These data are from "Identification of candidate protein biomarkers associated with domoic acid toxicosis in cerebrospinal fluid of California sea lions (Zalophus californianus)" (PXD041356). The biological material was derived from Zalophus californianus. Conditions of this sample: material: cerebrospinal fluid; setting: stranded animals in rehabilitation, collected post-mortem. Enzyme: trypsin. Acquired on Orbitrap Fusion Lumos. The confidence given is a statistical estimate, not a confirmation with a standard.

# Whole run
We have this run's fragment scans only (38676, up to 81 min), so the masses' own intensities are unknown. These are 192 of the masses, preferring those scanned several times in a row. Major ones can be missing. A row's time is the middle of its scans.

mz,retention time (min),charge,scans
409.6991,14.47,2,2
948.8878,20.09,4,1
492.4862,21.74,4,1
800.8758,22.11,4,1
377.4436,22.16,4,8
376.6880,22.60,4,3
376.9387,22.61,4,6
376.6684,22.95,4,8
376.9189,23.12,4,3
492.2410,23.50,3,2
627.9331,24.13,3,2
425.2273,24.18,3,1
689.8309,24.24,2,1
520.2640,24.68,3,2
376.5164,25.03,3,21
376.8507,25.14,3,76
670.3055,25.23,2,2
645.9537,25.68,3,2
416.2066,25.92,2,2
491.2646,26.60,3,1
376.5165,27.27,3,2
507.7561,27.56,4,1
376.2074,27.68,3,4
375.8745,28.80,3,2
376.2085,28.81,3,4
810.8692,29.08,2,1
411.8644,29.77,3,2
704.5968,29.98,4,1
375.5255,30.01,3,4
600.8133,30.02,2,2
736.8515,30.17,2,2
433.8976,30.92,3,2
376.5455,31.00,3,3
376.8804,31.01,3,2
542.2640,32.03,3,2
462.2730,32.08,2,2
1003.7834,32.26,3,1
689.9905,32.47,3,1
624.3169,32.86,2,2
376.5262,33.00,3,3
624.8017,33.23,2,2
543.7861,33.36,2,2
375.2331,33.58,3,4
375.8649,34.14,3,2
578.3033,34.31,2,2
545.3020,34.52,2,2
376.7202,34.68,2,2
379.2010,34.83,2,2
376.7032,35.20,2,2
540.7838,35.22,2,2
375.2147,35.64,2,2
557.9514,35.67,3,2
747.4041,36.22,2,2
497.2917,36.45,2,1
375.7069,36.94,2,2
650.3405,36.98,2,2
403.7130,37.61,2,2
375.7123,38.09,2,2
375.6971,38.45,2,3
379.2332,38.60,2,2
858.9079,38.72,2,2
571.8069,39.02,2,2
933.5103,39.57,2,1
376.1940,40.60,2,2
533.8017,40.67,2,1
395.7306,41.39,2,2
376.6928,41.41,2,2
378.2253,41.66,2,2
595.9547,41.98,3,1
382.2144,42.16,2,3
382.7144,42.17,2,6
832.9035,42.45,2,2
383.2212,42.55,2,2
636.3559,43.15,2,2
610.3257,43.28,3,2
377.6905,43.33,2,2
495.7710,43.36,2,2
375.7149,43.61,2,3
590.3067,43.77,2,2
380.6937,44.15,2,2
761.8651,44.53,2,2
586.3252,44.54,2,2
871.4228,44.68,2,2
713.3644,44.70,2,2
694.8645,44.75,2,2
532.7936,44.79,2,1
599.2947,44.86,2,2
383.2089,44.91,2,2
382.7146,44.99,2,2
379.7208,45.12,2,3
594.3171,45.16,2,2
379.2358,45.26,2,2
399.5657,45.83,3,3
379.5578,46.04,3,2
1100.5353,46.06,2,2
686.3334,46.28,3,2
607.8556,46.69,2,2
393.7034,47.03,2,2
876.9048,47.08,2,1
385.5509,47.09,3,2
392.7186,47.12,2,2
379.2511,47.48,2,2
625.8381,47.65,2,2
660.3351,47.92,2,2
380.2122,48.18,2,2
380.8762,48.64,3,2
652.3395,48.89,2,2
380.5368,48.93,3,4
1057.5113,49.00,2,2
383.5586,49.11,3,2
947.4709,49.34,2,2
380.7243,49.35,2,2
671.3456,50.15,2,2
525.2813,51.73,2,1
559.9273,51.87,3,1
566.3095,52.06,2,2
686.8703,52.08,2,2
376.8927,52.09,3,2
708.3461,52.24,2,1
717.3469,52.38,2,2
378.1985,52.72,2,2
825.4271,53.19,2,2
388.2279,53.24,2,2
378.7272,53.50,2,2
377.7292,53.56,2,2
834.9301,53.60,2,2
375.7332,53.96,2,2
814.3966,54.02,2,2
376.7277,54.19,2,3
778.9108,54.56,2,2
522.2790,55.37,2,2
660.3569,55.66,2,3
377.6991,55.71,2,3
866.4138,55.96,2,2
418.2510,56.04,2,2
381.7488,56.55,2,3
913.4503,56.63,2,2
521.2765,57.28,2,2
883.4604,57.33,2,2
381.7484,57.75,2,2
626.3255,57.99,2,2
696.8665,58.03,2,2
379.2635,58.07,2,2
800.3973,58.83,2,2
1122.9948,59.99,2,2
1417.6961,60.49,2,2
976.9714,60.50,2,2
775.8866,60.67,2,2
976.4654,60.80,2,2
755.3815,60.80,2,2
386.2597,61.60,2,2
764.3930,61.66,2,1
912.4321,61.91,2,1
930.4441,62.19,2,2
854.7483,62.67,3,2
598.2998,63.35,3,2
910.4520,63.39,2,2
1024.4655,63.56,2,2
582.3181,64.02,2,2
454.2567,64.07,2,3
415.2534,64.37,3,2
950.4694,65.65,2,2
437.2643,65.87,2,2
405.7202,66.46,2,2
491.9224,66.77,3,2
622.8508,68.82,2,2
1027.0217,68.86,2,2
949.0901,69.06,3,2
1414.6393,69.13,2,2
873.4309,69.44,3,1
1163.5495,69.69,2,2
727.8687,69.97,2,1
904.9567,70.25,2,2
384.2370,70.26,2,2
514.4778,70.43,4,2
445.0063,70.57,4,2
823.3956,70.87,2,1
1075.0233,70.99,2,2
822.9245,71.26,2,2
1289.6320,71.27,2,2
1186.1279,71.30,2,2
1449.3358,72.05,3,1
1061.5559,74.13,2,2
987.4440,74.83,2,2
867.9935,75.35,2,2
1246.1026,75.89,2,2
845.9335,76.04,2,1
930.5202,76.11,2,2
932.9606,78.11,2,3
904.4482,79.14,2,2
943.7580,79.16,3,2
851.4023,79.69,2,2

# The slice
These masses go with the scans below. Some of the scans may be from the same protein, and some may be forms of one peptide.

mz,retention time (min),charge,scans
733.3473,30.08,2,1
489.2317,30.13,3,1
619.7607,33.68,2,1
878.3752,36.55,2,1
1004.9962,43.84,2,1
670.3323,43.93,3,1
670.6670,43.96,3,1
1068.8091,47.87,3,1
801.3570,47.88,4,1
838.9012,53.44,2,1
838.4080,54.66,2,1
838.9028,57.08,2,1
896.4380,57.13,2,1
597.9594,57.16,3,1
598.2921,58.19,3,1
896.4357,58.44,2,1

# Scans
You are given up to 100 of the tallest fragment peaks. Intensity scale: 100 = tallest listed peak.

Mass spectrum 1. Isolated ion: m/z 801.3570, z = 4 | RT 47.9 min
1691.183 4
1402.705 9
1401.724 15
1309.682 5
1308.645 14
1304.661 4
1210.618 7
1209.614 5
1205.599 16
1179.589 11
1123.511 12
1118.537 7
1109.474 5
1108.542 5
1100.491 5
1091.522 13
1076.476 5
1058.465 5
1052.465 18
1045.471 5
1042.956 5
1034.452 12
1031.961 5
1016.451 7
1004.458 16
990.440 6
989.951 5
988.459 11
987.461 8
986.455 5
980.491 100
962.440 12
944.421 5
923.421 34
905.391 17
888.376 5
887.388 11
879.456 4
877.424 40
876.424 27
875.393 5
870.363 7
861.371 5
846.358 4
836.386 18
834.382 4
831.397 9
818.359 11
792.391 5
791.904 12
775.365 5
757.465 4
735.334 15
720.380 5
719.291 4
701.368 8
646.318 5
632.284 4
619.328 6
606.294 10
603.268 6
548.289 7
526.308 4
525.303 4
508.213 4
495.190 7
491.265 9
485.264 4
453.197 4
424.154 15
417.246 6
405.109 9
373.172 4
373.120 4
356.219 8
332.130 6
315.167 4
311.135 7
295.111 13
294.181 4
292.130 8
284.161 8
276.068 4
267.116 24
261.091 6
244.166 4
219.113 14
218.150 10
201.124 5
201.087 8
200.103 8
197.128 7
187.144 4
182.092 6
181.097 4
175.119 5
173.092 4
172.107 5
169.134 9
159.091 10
Peptide matches:
  VKC[Carbamidomethyl]DEWSVNSGGKIEC[Carbamidomethyl]ETAESTEDC[Carbamidomethyl]IAK (0.99)
Source protein: Serotransferrin (LOC113916747, A0A6J2CBT6)
Peak identities:
923.42 y8
1052.47 y9
836.39 y7
905.39 b7
1004.46 b8
735.33 y6
1034.45 y9-H2O
962.44 y17-NH3++
1123.51 y10
887.39 b7-H2O
818.36 b6
159.09 immonium W
606.29 y5
218.15 y2
491.27 y4
405.11 C[Carbamidomethyl]DE internal
603.27 b10++
990.44 y18-H2O++
986.46 b8-H2O
1100.49 b9-H2O
1031.96 b18-NH3++
989.95 b17++
201.12 y2-NH3
1042.96 y19++
888.38 b7-NH3
632.28 b5
453.20 b7++
Apparently also in the isolation window: YMEAQPYTAMGNVK (2+), giving b2 295.11, y4 417.25, b3 424.15, b4 495.19, y5 548.29, y6 619.33, y7 720.38, y9 980.49, y11 1179.59

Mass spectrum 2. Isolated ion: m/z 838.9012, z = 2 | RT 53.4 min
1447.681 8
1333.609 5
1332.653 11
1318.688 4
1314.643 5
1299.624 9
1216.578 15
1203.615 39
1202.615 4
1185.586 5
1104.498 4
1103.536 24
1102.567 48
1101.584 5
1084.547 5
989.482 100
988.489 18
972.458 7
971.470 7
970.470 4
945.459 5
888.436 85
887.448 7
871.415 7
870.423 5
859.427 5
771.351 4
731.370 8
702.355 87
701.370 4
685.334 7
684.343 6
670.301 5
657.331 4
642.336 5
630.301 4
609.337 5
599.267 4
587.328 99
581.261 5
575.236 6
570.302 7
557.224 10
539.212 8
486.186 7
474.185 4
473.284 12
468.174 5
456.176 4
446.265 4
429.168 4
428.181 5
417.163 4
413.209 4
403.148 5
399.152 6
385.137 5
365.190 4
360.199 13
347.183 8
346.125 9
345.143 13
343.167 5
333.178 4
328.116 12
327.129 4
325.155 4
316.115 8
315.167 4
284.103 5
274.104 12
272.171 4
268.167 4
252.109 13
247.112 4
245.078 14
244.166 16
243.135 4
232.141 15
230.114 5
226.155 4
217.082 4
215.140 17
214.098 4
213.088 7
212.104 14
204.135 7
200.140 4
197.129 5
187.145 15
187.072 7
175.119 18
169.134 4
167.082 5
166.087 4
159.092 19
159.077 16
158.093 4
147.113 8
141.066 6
Peptide matches:
  ASADETLTWN[Deamidated]NLQGR (0.98)
Source protein: Serotransferrin (LOC113916747, A0A6J2CBT6)
Peak identities:
989.48 y8
587.33 y5
702.36 y6
888.44 y7
1102.57 y9
1203.62 y10
159.09 immonium W
175.12 y1
215.14 TL internal
159.08 b2
187.15 TL-CO internal
232.14 y2
245.08 DE internal
212.10 b3-H2O
360.20 y3
345.14 b4
274.10 SAD internal
473.28 y4
328.12 DET-H2O internal
1332.65 y11
557.22 b6-H2O
346.13 DET internal
1447.68 y12
316.12 ADE internal
685.33 y6-NH3
971.47 y8-H2O
187.07 AD internal
972.46 y8-NH3
570.30 y5-NH3
871.42 y7-NH3
141.07 b2-H2O
575.24 b6
403.15 SADE internal
670.30 b7-H2O
197.13 TL-H2O internal
1084.55 y9-H2O
1314.64 y11-H2O
230.11 b3
217.08 DE-CO internal
327.13 b4-H2O
158.09 y1-NH3
771.35 b8-H2O
456.18 b5-H2O
474.19 b5
417.16 ADET internal

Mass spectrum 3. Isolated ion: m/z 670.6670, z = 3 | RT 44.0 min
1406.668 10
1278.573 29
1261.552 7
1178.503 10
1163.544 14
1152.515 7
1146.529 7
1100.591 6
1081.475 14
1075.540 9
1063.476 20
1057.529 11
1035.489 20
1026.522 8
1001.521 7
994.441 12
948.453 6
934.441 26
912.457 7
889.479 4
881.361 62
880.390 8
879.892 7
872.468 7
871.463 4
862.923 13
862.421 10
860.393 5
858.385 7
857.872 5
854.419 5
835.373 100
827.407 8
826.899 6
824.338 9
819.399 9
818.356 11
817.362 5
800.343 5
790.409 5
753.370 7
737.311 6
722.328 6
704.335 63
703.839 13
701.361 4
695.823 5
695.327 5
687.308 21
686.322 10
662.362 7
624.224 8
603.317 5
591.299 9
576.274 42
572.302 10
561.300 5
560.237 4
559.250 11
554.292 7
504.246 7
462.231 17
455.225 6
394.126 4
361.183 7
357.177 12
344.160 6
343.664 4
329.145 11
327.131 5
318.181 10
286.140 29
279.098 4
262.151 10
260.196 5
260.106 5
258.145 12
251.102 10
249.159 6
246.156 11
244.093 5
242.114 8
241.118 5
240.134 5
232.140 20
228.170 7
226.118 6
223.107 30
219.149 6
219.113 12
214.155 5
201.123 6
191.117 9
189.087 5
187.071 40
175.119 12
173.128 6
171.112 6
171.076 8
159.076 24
Peptide matches:
  GEVAFVKDQTVMQNTEGR as its M+1 isotope (0.99)
Source protein: Serotransferrin (LOC113916747, A0A6J2CBT6)
Peak identities:
835.37 y7
704.34 y6
576.27 y5
187.07 b2
223.11 y4-NH3++
1278.57 y11
286.14 b3
934.44 y8
159.08 a2
687.31 y6-NH3
232.14 y2
1035.49 y9
462.23 y4
1163.54 y10
703.84 y12++
862.92 y15++ isotope
219.11 AF internal
175.12 y1
357.18 b4
258.15 a3
559.25 y5-NH3
1057.53 b10-H2O
686.32 y6-H2O
318.18 VAF internal
1406.67 y12
862.42 y15++
1075.54 b10
191.12 AF-CO internal
827.41 y14++ isotope
1146.53 y10-NH3
504.25 b5
753.37 y13++
228.17 VK internal
361.18 y3
1261.55 y11-NH3
171.11 VA internal
344.16 y3-NH3
173.13 TV-CO internal
201.12 TV internal
826.90 y14++
244.09 DQ internal
695.82 y12-NH3++ isotope
603.32 b6
817.36 y7-H2O
260.11 MQ internal
695.33 y12-NH3++
343.66 y6-H2O++

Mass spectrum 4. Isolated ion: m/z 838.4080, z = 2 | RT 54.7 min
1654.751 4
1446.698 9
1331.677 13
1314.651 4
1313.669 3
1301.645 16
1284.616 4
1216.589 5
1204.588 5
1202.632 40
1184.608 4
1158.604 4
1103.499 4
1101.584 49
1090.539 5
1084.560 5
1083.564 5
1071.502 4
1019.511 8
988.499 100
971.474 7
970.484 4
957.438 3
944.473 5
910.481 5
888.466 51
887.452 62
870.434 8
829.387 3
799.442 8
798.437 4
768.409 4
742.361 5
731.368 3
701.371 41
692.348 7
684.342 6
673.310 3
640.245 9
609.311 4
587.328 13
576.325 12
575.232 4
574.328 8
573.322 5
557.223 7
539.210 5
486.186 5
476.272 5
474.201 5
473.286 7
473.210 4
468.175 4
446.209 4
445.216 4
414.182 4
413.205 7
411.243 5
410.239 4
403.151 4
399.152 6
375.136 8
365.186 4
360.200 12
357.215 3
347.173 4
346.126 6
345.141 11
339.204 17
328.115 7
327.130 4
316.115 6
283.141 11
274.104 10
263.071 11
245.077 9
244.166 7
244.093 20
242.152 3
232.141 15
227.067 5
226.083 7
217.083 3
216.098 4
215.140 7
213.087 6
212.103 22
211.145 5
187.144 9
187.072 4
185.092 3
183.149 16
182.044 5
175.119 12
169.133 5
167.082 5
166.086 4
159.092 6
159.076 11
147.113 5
Against scan 2, the neutral mass is about 0.99 Da lighter. Shared peaks include that scan's b2, b4, b6, y1, y2, y3, y4 and y5. Moved by the same mass: scan 2's y6 to 701.37, y7 to 887.45, y8 to 988.50, y9 to 1101.58, y10 to 1202.63.
Peptide matches:
  ASADETLTWNNLQGR (0.99)
Source protein: Serotransferrin (LOC113916747, A0A6J2CBT6)
Peak identities:
988.50 y8
887.45 y7
1101.58 y9
701.37 y6
1202.63 y10
212.10 b3-H2O
232.14 y2
1331.68 y11
587.33 y5
360.20 y3
175.12 y1
159.08 b2
345.14 b4
274.10 SAD internal
187.14 TL-CO internal
1446.70 y12
245.08 DE internal
473.29 y4
971.47 y8-NH3
557.22 b6-H2O
215.14 TL internal
328.12 DET-H2O internal
159.09 immonium W
316.12 ADE internal
346.13 DET internal
684.34 y6-NH3
1084.56 y9-NH3
227.07 DE-H2O internal
1083.56 y9-H2O
575.23 b6
970.48 y8-H2O
327.13 b4-H2O
187.07 AD internal
1314.65 y11-NH3
242.15 LQ internal
957.44 b9-H2O
1313.67 y11-H2O
217.08 DE-CO internal
Apparently also in the isolation window: QDMPNAMPVSELTDK (2+), giving y1 147.11, b2 244.09, b3 375.14, y4 476.27, y6 692.35, y8 888.47, y9 1019.51, y11 1204.59, y12 1301.65

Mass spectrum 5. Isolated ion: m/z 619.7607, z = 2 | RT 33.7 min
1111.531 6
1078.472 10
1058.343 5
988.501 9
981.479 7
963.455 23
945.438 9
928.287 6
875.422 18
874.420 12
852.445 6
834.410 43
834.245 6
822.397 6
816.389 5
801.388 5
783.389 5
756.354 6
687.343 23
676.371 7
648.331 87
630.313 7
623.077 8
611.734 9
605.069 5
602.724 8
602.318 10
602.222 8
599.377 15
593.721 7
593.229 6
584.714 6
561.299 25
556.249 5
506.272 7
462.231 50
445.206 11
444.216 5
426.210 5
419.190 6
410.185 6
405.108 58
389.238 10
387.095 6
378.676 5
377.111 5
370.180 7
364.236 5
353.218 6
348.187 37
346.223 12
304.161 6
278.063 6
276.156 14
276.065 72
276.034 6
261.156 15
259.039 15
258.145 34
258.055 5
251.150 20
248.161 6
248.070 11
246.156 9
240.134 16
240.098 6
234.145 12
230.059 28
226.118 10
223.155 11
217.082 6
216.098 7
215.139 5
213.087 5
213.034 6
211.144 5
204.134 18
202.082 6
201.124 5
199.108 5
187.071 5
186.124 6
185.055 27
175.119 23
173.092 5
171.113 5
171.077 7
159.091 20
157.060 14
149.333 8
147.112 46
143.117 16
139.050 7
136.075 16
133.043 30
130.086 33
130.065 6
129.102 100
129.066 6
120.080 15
Peptide matches:
  C[Carbamidomethyl]DEWSVNSGGK (0.99)
Source protein: Serotransferrin (LOC113916747, A0A6J2CBT6)
Peak identities:
129.10 y1-H2O
648.33 y7
276.07 b2
405.11 b3
462.23 y5
147.11 y1
834.41 y8
348.19 y4
130.09 y1-NH3
133.04 a1
561.30 y6
963.46 y9
159.09 immonium W
204.13 y2
261.16 y3
248.07 a2
445.21 y5-NH3
1078.47 y10
945.44 y9-H2O
202.08 NS internal
387.10 b3-H2O
186.12 y2-H2O
258.06 b2-H2O
377.11 a3
444.22 y5-H2O

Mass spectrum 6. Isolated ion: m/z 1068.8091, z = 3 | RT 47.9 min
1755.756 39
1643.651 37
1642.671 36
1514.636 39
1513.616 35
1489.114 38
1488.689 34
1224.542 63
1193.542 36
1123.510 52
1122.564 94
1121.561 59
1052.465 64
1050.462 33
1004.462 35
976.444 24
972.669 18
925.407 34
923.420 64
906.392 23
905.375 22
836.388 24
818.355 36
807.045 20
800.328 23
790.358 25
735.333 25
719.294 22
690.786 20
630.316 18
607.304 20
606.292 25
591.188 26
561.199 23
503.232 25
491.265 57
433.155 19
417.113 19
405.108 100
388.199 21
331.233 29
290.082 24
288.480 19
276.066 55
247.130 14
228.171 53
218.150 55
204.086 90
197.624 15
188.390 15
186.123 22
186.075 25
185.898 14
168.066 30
Peptide matches:
  VKC[Carbamidomethyl]DEWSVNSGGKIEC[Carbamidomethyl]ETAESTEDC[Carbamidomethyl]IAK as its M+2 isotope (0.98)
Source protein: Serotransferrin (LOC113916747, A0A6J2CBT6)
Peak identities:
405.11 C[Carbamidomethyl]DE internal
1052.47 y9
923.42 y8
1224.54 y11
491.27 y4
218.15 y2
276.07 C[Carbamidomethyl]D internal
228.17 b2
1123.51 y10
1755.76 y15
1642.67 y14
818.36 b6
1004.46 b8
1513.62 y13
925.41 b16++
331.23 y3
591.19 C[Carbamidomethyl]DEW internal
503.23 b4
790.36 a6
606.29 y5
735.33 y6
290.08 EC[Carbamidomethyl] internal
836.39 y7
800.33 b6-H2O
906.39 y8-NH3
186.12 GK internal
905.38 b7
388.20 b3
433.16 STED internal

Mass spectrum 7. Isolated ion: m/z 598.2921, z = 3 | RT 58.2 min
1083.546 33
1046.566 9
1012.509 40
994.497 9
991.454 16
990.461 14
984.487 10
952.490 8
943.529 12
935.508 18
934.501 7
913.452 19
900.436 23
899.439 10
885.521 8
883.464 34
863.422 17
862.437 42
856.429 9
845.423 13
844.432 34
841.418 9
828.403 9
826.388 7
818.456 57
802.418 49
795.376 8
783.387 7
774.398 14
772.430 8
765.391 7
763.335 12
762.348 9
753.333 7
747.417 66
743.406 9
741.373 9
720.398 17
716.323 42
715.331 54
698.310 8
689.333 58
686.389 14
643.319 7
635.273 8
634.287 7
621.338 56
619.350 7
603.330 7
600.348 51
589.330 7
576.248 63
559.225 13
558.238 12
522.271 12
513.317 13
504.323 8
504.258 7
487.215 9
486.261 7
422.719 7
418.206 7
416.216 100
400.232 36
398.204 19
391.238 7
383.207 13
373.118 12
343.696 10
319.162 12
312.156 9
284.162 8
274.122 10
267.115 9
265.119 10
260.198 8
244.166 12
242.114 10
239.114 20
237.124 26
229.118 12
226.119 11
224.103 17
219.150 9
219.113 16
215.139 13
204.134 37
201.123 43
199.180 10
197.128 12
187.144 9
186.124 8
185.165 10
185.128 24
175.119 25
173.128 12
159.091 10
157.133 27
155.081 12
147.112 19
Peptide matches:
  DLKENDFQLLC[Carbamidomethyl]PDGK as its M+1 isotope (0.99)
Source protein: Serotransferrin (LOC113916747, A0A6J2CBT6)
Peak identities:
416.22 y4
576.25 y5
689.33 y6
715.33 b6
802.42 y7
201.12 a2
204.13 y2
147.11 y1
913.45 y8-NH3
398.20 y4-H2O
990.46 b8
559.23 y5-NH3
558.24 y5-H2O
319.16 y3
373.12 C[Carbamidomethyl]PD internal
229.12 b2
487.22 b8-NH3++
698.31 b6-NH3
186.12 y2-H2O
486.26 b4

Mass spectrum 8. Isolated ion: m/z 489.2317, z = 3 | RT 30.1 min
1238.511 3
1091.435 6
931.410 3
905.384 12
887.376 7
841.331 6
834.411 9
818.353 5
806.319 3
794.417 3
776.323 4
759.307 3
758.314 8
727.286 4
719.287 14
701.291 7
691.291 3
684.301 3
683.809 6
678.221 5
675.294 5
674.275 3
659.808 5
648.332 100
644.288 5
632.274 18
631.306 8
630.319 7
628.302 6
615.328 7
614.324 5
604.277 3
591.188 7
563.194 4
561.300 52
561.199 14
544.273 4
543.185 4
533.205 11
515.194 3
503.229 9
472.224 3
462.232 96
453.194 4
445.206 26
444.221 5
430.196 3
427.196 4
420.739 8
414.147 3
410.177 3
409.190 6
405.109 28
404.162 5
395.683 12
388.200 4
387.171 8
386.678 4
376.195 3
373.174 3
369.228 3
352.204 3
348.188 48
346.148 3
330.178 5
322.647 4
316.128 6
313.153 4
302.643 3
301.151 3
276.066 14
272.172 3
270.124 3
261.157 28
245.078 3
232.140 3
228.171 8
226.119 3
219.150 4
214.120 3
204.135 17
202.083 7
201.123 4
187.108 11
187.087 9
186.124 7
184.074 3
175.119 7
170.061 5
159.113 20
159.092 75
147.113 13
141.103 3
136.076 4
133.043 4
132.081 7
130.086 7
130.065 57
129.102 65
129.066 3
Relative to scan 5, the neutral mass is about 227.17 Da heavier. Recurring here: that scan's y1, y2, y3, y4, y5, y6, y7 and y8. Moved by the same mass: scan 5's b2 to 503.23 (b4 here), b3 to 632.27 (b5 here).
Peptide matches:
  VKC[Carbamidomethyl]DEWSVNSGGK (0.99)
Source protein: Serotransferrin (LOC113916747, A0A6J2CBT6)
Peak identities:
648.33 y7
462.23 y5
159.09 immonium W
129.10 y1-H2O
561.30 y6
348.19 y4
405.11 C[Carbamidomethyl]DE internal
261.16 y3
445.21 y5-NH3
632.27 b5
204.14 y2
276.07 C[Carbamidomethyl]D internal
147.11 y1
905.38 b7
533.21 KC[Carbamidomethyl]DE internal
187.11 y2-NH3
503.23 b4
834.41 y8
228.17 b2
631.31 y7-NH3
130.09 y1-NH3
591.19 C[Carbamidomethyl]DEW internal
630.32 y7-H2O
186.12 y2-H2O
202.08 NS internal
887.38 b7-H2O
316.13 EW internal
683.81 y12++
404.16 KC[Carbamidomethyl]D internal
444.22 y5-H2O
818.35 b6
330.18 y4-H2O
675.29 y12-NH3++
388.20 b3
544.27 y6-NH3
453.19 b7++
133.04 immonium C(cam)
214.12 VN internal
604.28 a5
245.08 DE internal
301.15 SVN internal
1238.51 y11
184.07 NS-H2O internal

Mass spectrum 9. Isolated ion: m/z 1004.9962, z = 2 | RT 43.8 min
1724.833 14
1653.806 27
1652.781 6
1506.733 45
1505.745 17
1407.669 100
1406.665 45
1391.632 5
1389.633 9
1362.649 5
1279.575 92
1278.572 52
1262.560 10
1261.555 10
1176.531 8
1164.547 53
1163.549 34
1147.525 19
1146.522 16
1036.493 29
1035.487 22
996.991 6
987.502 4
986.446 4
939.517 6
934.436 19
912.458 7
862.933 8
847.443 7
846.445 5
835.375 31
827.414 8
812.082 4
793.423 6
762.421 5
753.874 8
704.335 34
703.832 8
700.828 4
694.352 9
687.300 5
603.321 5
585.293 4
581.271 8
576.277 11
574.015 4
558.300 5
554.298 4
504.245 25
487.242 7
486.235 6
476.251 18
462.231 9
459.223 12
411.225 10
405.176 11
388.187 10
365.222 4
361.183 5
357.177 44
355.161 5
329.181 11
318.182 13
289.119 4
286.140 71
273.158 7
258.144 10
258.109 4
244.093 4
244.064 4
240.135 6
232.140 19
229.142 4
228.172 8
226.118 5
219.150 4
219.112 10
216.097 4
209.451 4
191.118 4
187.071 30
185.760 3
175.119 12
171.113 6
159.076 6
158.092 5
Peptide matches:
  GEVAFVKDQTVMQNTEGR (0.99)
Source protein: Serotransferrin (LOC113916747, A0A6J2CBT6)
Peak identities:
286.14 b3
1278.57 y11
1406.67 y12
357.18 b4
1163.55 y10
704.34 y6
835.38 y7
187.07 b2
504.25 b5
1035.49 y9
1147.53 y10-NH3 isotope
232.14 y2
934.44 y8
476.25 a5
1505.75 y13
1146.52 y10-NH3
318.18 VAF internal
175.12 y1
329.18 a4
576.28 y5
1262.56 y11-NH3 isotope
219.11 AF internal
1261.56 y11-NH3
258.14 a3
1389.63 y12-NH3
462.23 y4
228.17 VK internal
703.83 y12++
171.11 VA internal
486.24 b5-H2O
159.08 a2
687.30 y6-NH3
603.32 b6
361.18 y3
846.45 b8
158.09 y1-NH3
244.09 DQ internal
191.12 AF-CO internal
216.10 NT internal

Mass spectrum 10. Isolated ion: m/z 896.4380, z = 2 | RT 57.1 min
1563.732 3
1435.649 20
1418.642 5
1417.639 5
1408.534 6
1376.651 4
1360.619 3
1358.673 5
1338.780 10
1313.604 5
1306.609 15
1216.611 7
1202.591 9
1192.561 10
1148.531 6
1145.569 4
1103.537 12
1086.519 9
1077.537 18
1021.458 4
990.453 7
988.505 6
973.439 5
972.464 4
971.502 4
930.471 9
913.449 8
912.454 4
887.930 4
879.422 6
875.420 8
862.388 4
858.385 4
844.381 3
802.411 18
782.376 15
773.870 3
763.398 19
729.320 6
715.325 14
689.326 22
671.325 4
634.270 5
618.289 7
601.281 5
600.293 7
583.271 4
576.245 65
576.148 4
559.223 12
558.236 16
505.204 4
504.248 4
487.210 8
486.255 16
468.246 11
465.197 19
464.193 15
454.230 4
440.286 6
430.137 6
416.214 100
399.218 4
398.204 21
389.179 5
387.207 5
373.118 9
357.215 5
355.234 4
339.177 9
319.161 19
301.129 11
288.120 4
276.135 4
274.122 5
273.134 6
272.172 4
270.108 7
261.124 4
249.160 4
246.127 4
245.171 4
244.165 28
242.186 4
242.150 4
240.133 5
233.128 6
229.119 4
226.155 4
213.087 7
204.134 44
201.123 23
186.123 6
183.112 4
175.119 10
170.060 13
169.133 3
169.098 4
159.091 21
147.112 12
Peptide matches:
  DLKENDFQLLC[Carbamidomethyl]PDGK (0.99)
Source protein: Serotransferrin (LOC113916747, A0A6J2CBT6)
Peak identities:
416.21 y4
576.25 y5
204.13 y2
201.12 a2
689.33 y6
398.20 y4-H2O
1435.65 y12
319.16 y3
802.41 y7
1077.54 y9
558.24 y5-H2O
486.26 b4
1306.61 y11
782.38 y13++
715.33 b6
559.22 y5-NH3
147.11 y1
1103.54 b9
468.25 b4-H2O
1192.56 y10
373.12 C[Carbamidomethyl]PD internal
1086.52 b9-NH3
930.47 y8
487.21 b8-NH3++
913.45 y8-NH3
990.45 b8
1216.61 b10
270.11 PDG internal
600.29 b5
213.09 PD internal
186.12 y2-H2O
430.14 C[Carbamidomethyl]PDG internal
1418.64 y12-H2O isotope
274.12 LC[Carbamidomethyl] internal
387.21 LLC[Carbamidomethyl] internal
1417.64 y12-H2O
357.22 b3
355.23 QLL internal
246.13 LC[Carbamidomethyl]-CO internal
229.12 b2
242.19 LK internal
1376.65 b11
504.25 DFQL internal
242.15 QL internal
276.14 FQ internal
505.20 NDFQ internal
671.33 y6-H2O
912.45 y8-H2O
862.39 b7
583.27 b5-NH3
773.87 y13-NH3++
1563.73 y13
844.38 b7-H2O

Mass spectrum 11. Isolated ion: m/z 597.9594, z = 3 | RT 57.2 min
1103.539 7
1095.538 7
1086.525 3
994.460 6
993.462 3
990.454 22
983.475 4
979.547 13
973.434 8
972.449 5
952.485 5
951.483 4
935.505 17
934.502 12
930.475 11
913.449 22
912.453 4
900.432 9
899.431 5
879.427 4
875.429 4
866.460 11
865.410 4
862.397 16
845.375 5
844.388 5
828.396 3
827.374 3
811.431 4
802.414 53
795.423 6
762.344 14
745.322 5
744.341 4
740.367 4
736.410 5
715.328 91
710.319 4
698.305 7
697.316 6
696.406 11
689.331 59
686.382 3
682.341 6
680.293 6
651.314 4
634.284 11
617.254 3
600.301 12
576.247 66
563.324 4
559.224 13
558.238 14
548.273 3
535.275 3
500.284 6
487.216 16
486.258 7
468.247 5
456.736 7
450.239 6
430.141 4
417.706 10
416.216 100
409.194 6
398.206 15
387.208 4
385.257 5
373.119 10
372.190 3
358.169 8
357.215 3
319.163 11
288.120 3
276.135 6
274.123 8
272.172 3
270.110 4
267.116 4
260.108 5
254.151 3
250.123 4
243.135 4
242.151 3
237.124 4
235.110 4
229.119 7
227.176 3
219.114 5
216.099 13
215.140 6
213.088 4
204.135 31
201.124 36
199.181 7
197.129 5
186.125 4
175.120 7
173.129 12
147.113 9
The same neutral mass as scan 10, in a different charge state and at about the same time. Shared peaks include that scan's y1, y2, y3, y4, y5, y6, y7 and y8.
Peptide matches:
  DLKENDFQLLC[Carbamidomethyl]PDGK (0.99)
Source protein: Serotransferrin (LOC113916747, A0A6J2CBT6)
Peak identities:
416.22 y4
715.33 b6
576.25 y5
689.33 y6
802.41 y7
201.12 a2
204.14 y2
913.45 y8-NH3
990.45 b8
862.40 b7
487.22 b8-NH3++
398.21 y4-H2O
558.24 y5-H2O
559.22 y5-NH3
600.30 b5
930.48 y8
319.16 y3
373.12 C[Carbamidomethyl]PD internal
147.11 y1
274.12 LC[Carbamidomethyl] internal
358.17 b6++
973.43 b8-NH3
229.12 b2
486.26 b4
199.18 LL-CO internal
1103.54 b9
698.31 b6-NH3
456.74 y8-H2O++
276.14 FQ internal
697.32 b6-H2O
844.39 b7-H2O
972.45 b8-H2O
845.38 b7-NH3
468.25 b4-H2O
270.11 PDG internal
387.21 LLC[Carbamidomethyl] internal
186.13 y2-H2O
213.09 PD internal
430.14 C[Carbamidomethyl]PDG internal
227.18 LL internal
242.15 QL internal
357.22 b3
372.19 KEN internal

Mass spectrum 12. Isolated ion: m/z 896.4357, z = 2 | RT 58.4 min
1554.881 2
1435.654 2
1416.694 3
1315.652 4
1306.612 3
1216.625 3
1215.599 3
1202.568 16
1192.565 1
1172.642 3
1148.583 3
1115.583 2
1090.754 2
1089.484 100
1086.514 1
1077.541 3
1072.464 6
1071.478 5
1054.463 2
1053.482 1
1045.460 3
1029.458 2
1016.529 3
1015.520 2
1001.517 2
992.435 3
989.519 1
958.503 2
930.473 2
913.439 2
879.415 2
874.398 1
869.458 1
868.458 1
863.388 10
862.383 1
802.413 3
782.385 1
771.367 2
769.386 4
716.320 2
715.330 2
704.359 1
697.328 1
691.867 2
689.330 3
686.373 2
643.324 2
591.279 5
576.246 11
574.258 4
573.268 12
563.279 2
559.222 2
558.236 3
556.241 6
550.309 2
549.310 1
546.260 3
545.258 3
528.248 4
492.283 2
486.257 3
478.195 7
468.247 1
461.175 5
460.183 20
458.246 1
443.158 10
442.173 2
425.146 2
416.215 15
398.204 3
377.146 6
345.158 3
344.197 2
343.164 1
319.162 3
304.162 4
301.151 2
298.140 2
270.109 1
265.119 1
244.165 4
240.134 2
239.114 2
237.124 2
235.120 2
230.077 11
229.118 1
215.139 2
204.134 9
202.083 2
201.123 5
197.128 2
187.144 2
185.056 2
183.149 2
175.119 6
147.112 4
The same neutral mass as scan 11, at another charge. Shared peaks include scan 11's y1, y2, y3, y4, y5, y6, y7 and y8.
Peptide matches:
  DLKENDFQLLC[Carbamidomethyl]PDGK (0.99)
Source protein: Serotransferrin (LOC113916747, A0A6J2CBT6)
Peak identities:
416.22 y4
576.25 y5
204.13 y2
377.15 NDF internal
201.12 a2
147.11 y1
689.33 y6
1216.63 b10
398.20 y4-H2O
558.24 y5-H2O
486.26 b4
802.41 y7
1077.54 y9
319.16 y3
1306.61 y11
715.33 b6
1435.65 y12
559.22 y5-NH3
301.15 y3-H2O
930.47 y8
913.44 y8-NH3
270.11 PDG internal
1192.57 y10
782.39 y13++
468.25 b4-H2O
1086.51 b9-NH3
229.12 b2

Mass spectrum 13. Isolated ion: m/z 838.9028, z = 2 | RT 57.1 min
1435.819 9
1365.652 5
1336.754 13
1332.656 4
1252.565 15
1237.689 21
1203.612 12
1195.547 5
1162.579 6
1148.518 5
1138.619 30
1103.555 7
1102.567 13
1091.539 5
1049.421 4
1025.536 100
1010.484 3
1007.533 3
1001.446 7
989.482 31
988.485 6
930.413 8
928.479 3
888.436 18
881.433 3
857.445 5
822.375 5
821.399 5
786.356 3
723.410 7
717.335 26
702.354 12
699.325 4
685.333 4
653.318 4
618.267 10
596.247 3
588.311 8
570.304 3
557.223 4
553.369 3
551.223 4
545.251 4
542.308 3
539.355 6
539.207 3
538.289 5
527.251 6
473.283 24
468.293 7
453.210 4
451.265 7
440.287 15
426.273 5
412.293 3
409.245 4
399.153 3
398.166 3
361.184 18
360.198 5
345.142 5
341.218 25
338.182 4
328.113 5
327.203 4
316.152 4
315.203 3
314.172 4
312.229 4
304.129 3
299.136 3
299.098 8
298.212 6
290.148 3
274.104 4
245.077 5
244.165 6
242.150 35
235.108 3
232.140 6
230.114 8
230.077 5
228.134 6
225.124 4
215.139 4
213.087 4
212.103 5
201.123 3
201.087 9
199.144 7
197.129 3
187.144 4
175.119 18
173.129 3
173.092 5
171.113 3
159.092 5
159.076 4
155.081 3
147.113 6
Same precursor as scan 2, but 4 min later. A modification may sit on another residue here, which would move the fragments between the two sites. The peaks in common include scan 2's y3, y4, y6, y7, y8, y9, y10 and y11.
Peptide matches:
  ASADETLTWNN[Deamidated]LQGR (0.95)
Source protein: Serotransferrin (LOC113916747, A0A6J2CBT6)
Peak identities:
989.48 y8
473.28 y4
175.12 y1
888.44 y7
1102.57 y9
702.35 y6
1203.61 y10
588.31 y5
230.11 b3
232.14 y2
345.14 b4
360.20 y3
212.10 b3-H2O
159.09 immonium W
274.10 SAD internal
557.22 b6-H2O
159.08 b2
1332.66 y11
685.33 y6-NH3

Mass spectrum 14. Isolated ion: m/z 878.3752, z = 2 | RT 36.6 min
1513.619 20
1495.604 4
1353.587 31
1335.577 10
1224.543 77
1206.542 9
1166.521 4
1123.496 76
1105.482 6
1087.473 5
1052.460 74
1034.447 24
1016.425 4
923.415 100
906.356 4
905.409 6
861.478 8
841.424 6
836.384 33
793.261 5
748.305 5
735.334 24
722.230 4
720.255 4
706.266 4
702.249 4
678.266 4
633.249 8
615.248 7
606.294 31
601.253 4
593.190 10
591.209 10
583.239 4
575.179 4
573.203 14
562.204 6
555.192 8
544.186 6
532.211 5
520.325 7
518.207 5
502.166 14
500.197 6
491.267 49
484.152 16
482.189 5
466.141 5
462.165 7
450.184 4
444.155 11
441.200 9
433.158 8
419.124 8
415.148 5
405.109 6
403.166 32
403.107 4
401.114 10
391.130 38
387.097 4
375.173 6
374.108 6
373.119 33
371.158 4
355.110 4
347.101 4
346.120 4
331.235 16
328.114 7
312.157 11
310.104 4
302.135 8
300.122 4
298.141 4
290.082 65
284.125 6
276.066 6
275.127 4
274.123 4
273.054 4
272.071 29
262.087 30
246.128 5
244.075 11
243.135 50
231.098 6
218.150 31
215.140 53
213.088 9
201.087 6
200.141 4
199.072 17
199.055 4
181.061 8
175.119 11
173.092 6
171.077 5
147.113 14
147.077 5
Compared with scan 1, this peptide measures about 1446.66 Da lighter. Shared peaks include that scan's y2, y4, y5, y6, y7, y8, y9 and y10.
Peptide matches:
  IEC[Carbamidomethyl]ETAESTEDC[Carbamidomethyl]IAK (0.99)
Source protein: Serotransferrin (LOC113916747, A0A6J2CBT6)
Peak identities:
923.42 y8
1224.54 y11
1123.50 y10
1052.46 y9
290.08 EC[Carbamidomethyl] internal
215.14 a2
243.14 b2
491.27 y4
391.13 C[Carbamidomethyl]ET internal
836.38 y7
373.12 C[Carbamidomethyl]ET-H2O internal
403.17 b3
218.15 y2
606.29 y5
1353.59 y12
262.09 EC[Carbamidomethyl]-CO internal
272.07 EC[Carbamidomethyl]-H2O internal
735.33 y6
1034.45 y9-H2O
1513.62 y13
331.24 y3
147.11 y1
1335.58 y12-H2O
401.11 EC[Carbamidomethyl]E-H2O internal
1206.54 y11-H2O
213.09 ET-H2O internal
433.16 STED internal
419.12 EC[Carbamidomethyl]E internal
302.14 ETA internal
615.25 b5-H2O
462.17 C[Carbamidomethyl]ETA internal
1105.48 y10-H2O
201.09 AE internal
905.41 y8-H2O
173.09 TA internal
405.11 EDC[Carbamidomethyl] internal
284.13 ETA-H2O internal
276.07 DC[Carbamidomethyl] internal
375.17 a3
231.10 ET internal
246.13 C[Carbamidomethyl]I-CO internal
532.21 b4
748.31 y13-H2O++
1495.60 y13-H2O
274.12 C[Carbamidomethyl]I internal
200.14 y2-H2O
387.10 EDC[Carbamidomethyl]-H2O internal

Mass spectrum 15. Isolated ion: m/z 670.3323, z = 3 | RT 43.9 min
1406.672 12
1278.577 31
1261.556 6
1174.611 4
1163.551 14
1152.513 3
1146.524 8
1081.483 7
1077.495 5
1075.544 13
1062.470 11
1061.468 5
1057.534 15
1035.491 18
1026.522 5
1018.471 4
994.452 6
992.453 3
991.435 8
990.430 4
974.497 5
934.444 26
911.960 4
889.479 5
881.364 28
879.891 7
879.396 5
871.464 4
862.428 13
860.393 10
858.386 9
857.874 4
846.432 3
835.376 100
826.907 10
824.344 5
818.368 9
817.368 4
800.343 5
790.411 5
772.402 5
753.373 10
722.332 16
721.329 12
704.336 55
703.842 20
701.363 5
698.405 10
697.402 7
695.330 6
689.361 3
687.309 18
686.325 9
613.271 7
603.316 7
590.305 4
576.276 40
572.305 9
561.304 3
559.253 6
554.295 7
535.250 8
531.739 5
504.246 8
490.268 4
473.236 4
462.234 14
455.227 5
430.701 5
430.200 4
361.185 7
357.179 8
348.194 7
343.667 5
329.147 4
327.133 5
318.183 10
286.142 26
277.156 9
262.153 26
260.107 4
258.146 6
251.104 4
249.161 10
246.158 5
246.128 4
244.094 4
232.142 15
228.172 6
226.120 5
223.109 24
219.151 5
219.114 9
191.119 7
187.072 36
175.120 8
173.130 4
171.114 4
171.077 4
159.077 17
Same neutral mass as scan 9, at another charge and at about the same time. Recurring here: scan 9's y6, y7, y8, y9, y10, y11, y12 and y12++.
Peptide matches:
  GEVAFVKDQTVMQNTEGR (0.99)
Source protein: Serotransferrin (LOC113916747, A0A6J2CBT6)
Peak identities:
835.38 y7
704.34 y6
576.28 y5
187.07 b2
1278.58 y11
286.14 b3
934.44 y8
223.11 y4-NH3++
703.84 y12++
1035.49 y9
687.31 y6-NH3
159.08 a2
1057.53 b10-H2O
232.14 y2
1163.55 y10
462.23 y4
1075.54 b10
862.43 y15++
1406.67 y12
826.91 y14++
318.18 VAF internal
753.37 y13++
219.11 AF internal
686.33 y6-H2O
357.18 b4
175.12 y1
1146.52 y10-NH3
504.25 b5
361.19 y3
191.12 AF-CO internal
603.32 b6
695.33 y12-NH3++
559.25 y5-NH3
258.15 a3
1261.56 y11-NH3
228.17 VK internal
974.50 b9
343.67 y6-H2O++
473.24 KDQT internal
1018.47 y9-NH3
244.09 DQ internal
817.37 y7-H2O
490.27 FVKD internal
911.96 y16++
1174.61 b11
260.11 MQ internal
171.11 VA internal
846.43 b8
Apparently also in the isolation window: IYAMHWGTDSR (2+), giving y2 262.15, b2 277.16, b3 348.19, y5 535.25, y6 721.33, y7 858.39

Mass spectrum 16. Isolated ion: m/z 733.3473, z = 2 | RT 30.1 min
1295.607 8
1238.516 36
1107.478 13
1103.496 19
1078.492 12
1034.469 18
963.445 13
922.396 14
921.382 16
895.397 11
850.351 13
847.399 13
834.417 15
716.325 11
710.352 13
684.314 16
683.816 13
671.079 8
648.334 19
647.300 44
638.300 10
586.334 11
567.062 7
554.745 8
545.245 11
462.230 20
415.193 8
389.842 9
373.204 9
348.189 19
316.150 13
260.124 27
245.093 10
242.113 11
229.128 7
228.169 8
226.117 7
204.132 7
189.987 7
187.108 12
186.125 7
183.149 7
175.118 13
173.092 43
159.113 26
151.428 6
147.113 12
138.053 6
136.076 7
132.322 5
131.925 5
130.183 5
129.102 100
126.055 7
The same neutral mass as scan 8, at another charge and at about the same time. Shared peaks include that scan's y1, y2, y4, y5, y7, y8, y11 and y12++.
Peptide matches:
  VKC[Carbamidomethyl]DEWSVNSGGK (0.90)
Source protein: Serotransferrin (LOC113916747, A0A6J2CBT6)
Peak identities:
129.10 y1-H2O
1238.52 y11
462.23 y5
648.33 y7
348.19 y4
684.31 y12++ isotope
834.42 y8
316.15 y7-NH3++
683.82 y12++
963.45 y9
1078.49 y10
147.11 y1
187.11 y2-NH3
228.17 b2
186.13 y2-H2O
204.13 y2

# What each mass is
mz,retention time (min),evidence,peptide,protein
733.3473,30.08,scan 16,VKC[Carbamidomethyl]DEWSVNSGGK,Serotransferrin (A0A6J2CBT6)
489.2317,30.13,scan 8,VKC[Carbamidomethyl]DEWSVNSGGK,Serotransferrin (A0A6J2CBT6)
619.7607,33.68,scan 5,C[Carbamidomethyl]DEWSVNSGGK,Serotransferrin (A0A6J2CBT6)
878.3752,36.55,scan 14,IEC[Carbamidomethyl]ETAESTEDC[Carbamidomethyl]IAK,Serotransferrin (A0A6J2CBT6)
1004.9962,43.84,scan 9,GEVAFVKDQTVMQNTEGR,Serotransferrin (A0A6J2CBT6)
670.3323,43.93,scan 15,GEVAFVKDQTVMQNTEGR,Serotransferrin (A0A6J2CBT6)
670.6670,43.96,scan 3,GEVAFVKDQTVMQNTEGR as its M+1 isotope,Serotransferrin (A0A6J2CBT6)
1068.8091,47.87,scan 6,VKC[Carbamidomethyl]DEWSVNSGGKIEC[Carbamidomethyl]ETAESTEDC[Carbamidomethyl]IAK as its M+2 isotope,Serotransferrin (A0A6J2CBT6)
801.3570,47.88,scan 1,VKC[Carbamidomethyl]DEWSVNSGGKIEC[Carbamidomethyl]ETAESTEDC[Carbamidomethyl]IAK,Serotransferrin (A0A6J2CBT6)
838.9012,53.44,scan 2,ASADETLTWN[Deamidated]NLQGR,Serotransferrin (A0A6J2CBT6)
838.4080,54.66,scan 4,ASADETLTWNNLQGR,Serotransferrin (A0A6J2CBT6)
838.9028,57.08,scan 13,ASADETLTWNN[Deamidated]LQGR,Serotransferrin (A0A6J2CBT6)
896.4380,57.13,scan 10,DLKENDFQLLC[Carbamidomethyl]PDGK,Serotransferrin (A0A6J2CBT6)
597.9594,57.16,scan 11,DLKENDFQLLC[Carbamidomethyl]PDGK,Serotransferrin (A0A6J2CBT6)
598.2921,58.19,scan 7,DLKENDFQLLC[Carbamidomethyl]PDGK as its M+1 isotope,Serotransferrin (A0A6J2CBT6)
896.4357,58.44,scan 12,DLKENDFQLLC[Carbamidomethyl]PDGK,Serotransferrin (A0A6J2CBT6)

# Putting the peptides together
- Scans 1, 2, 3, 4, 5, 6, 7, 8, 9, 10, 11, 12, 13, 14, 15 and 16: 7 peptides of Serotransferrin (LOC113916747, A0A6J2CBT6). These scans cover residues 378-405, 460-474, 558-575 and 583-597 of its 1006 residues.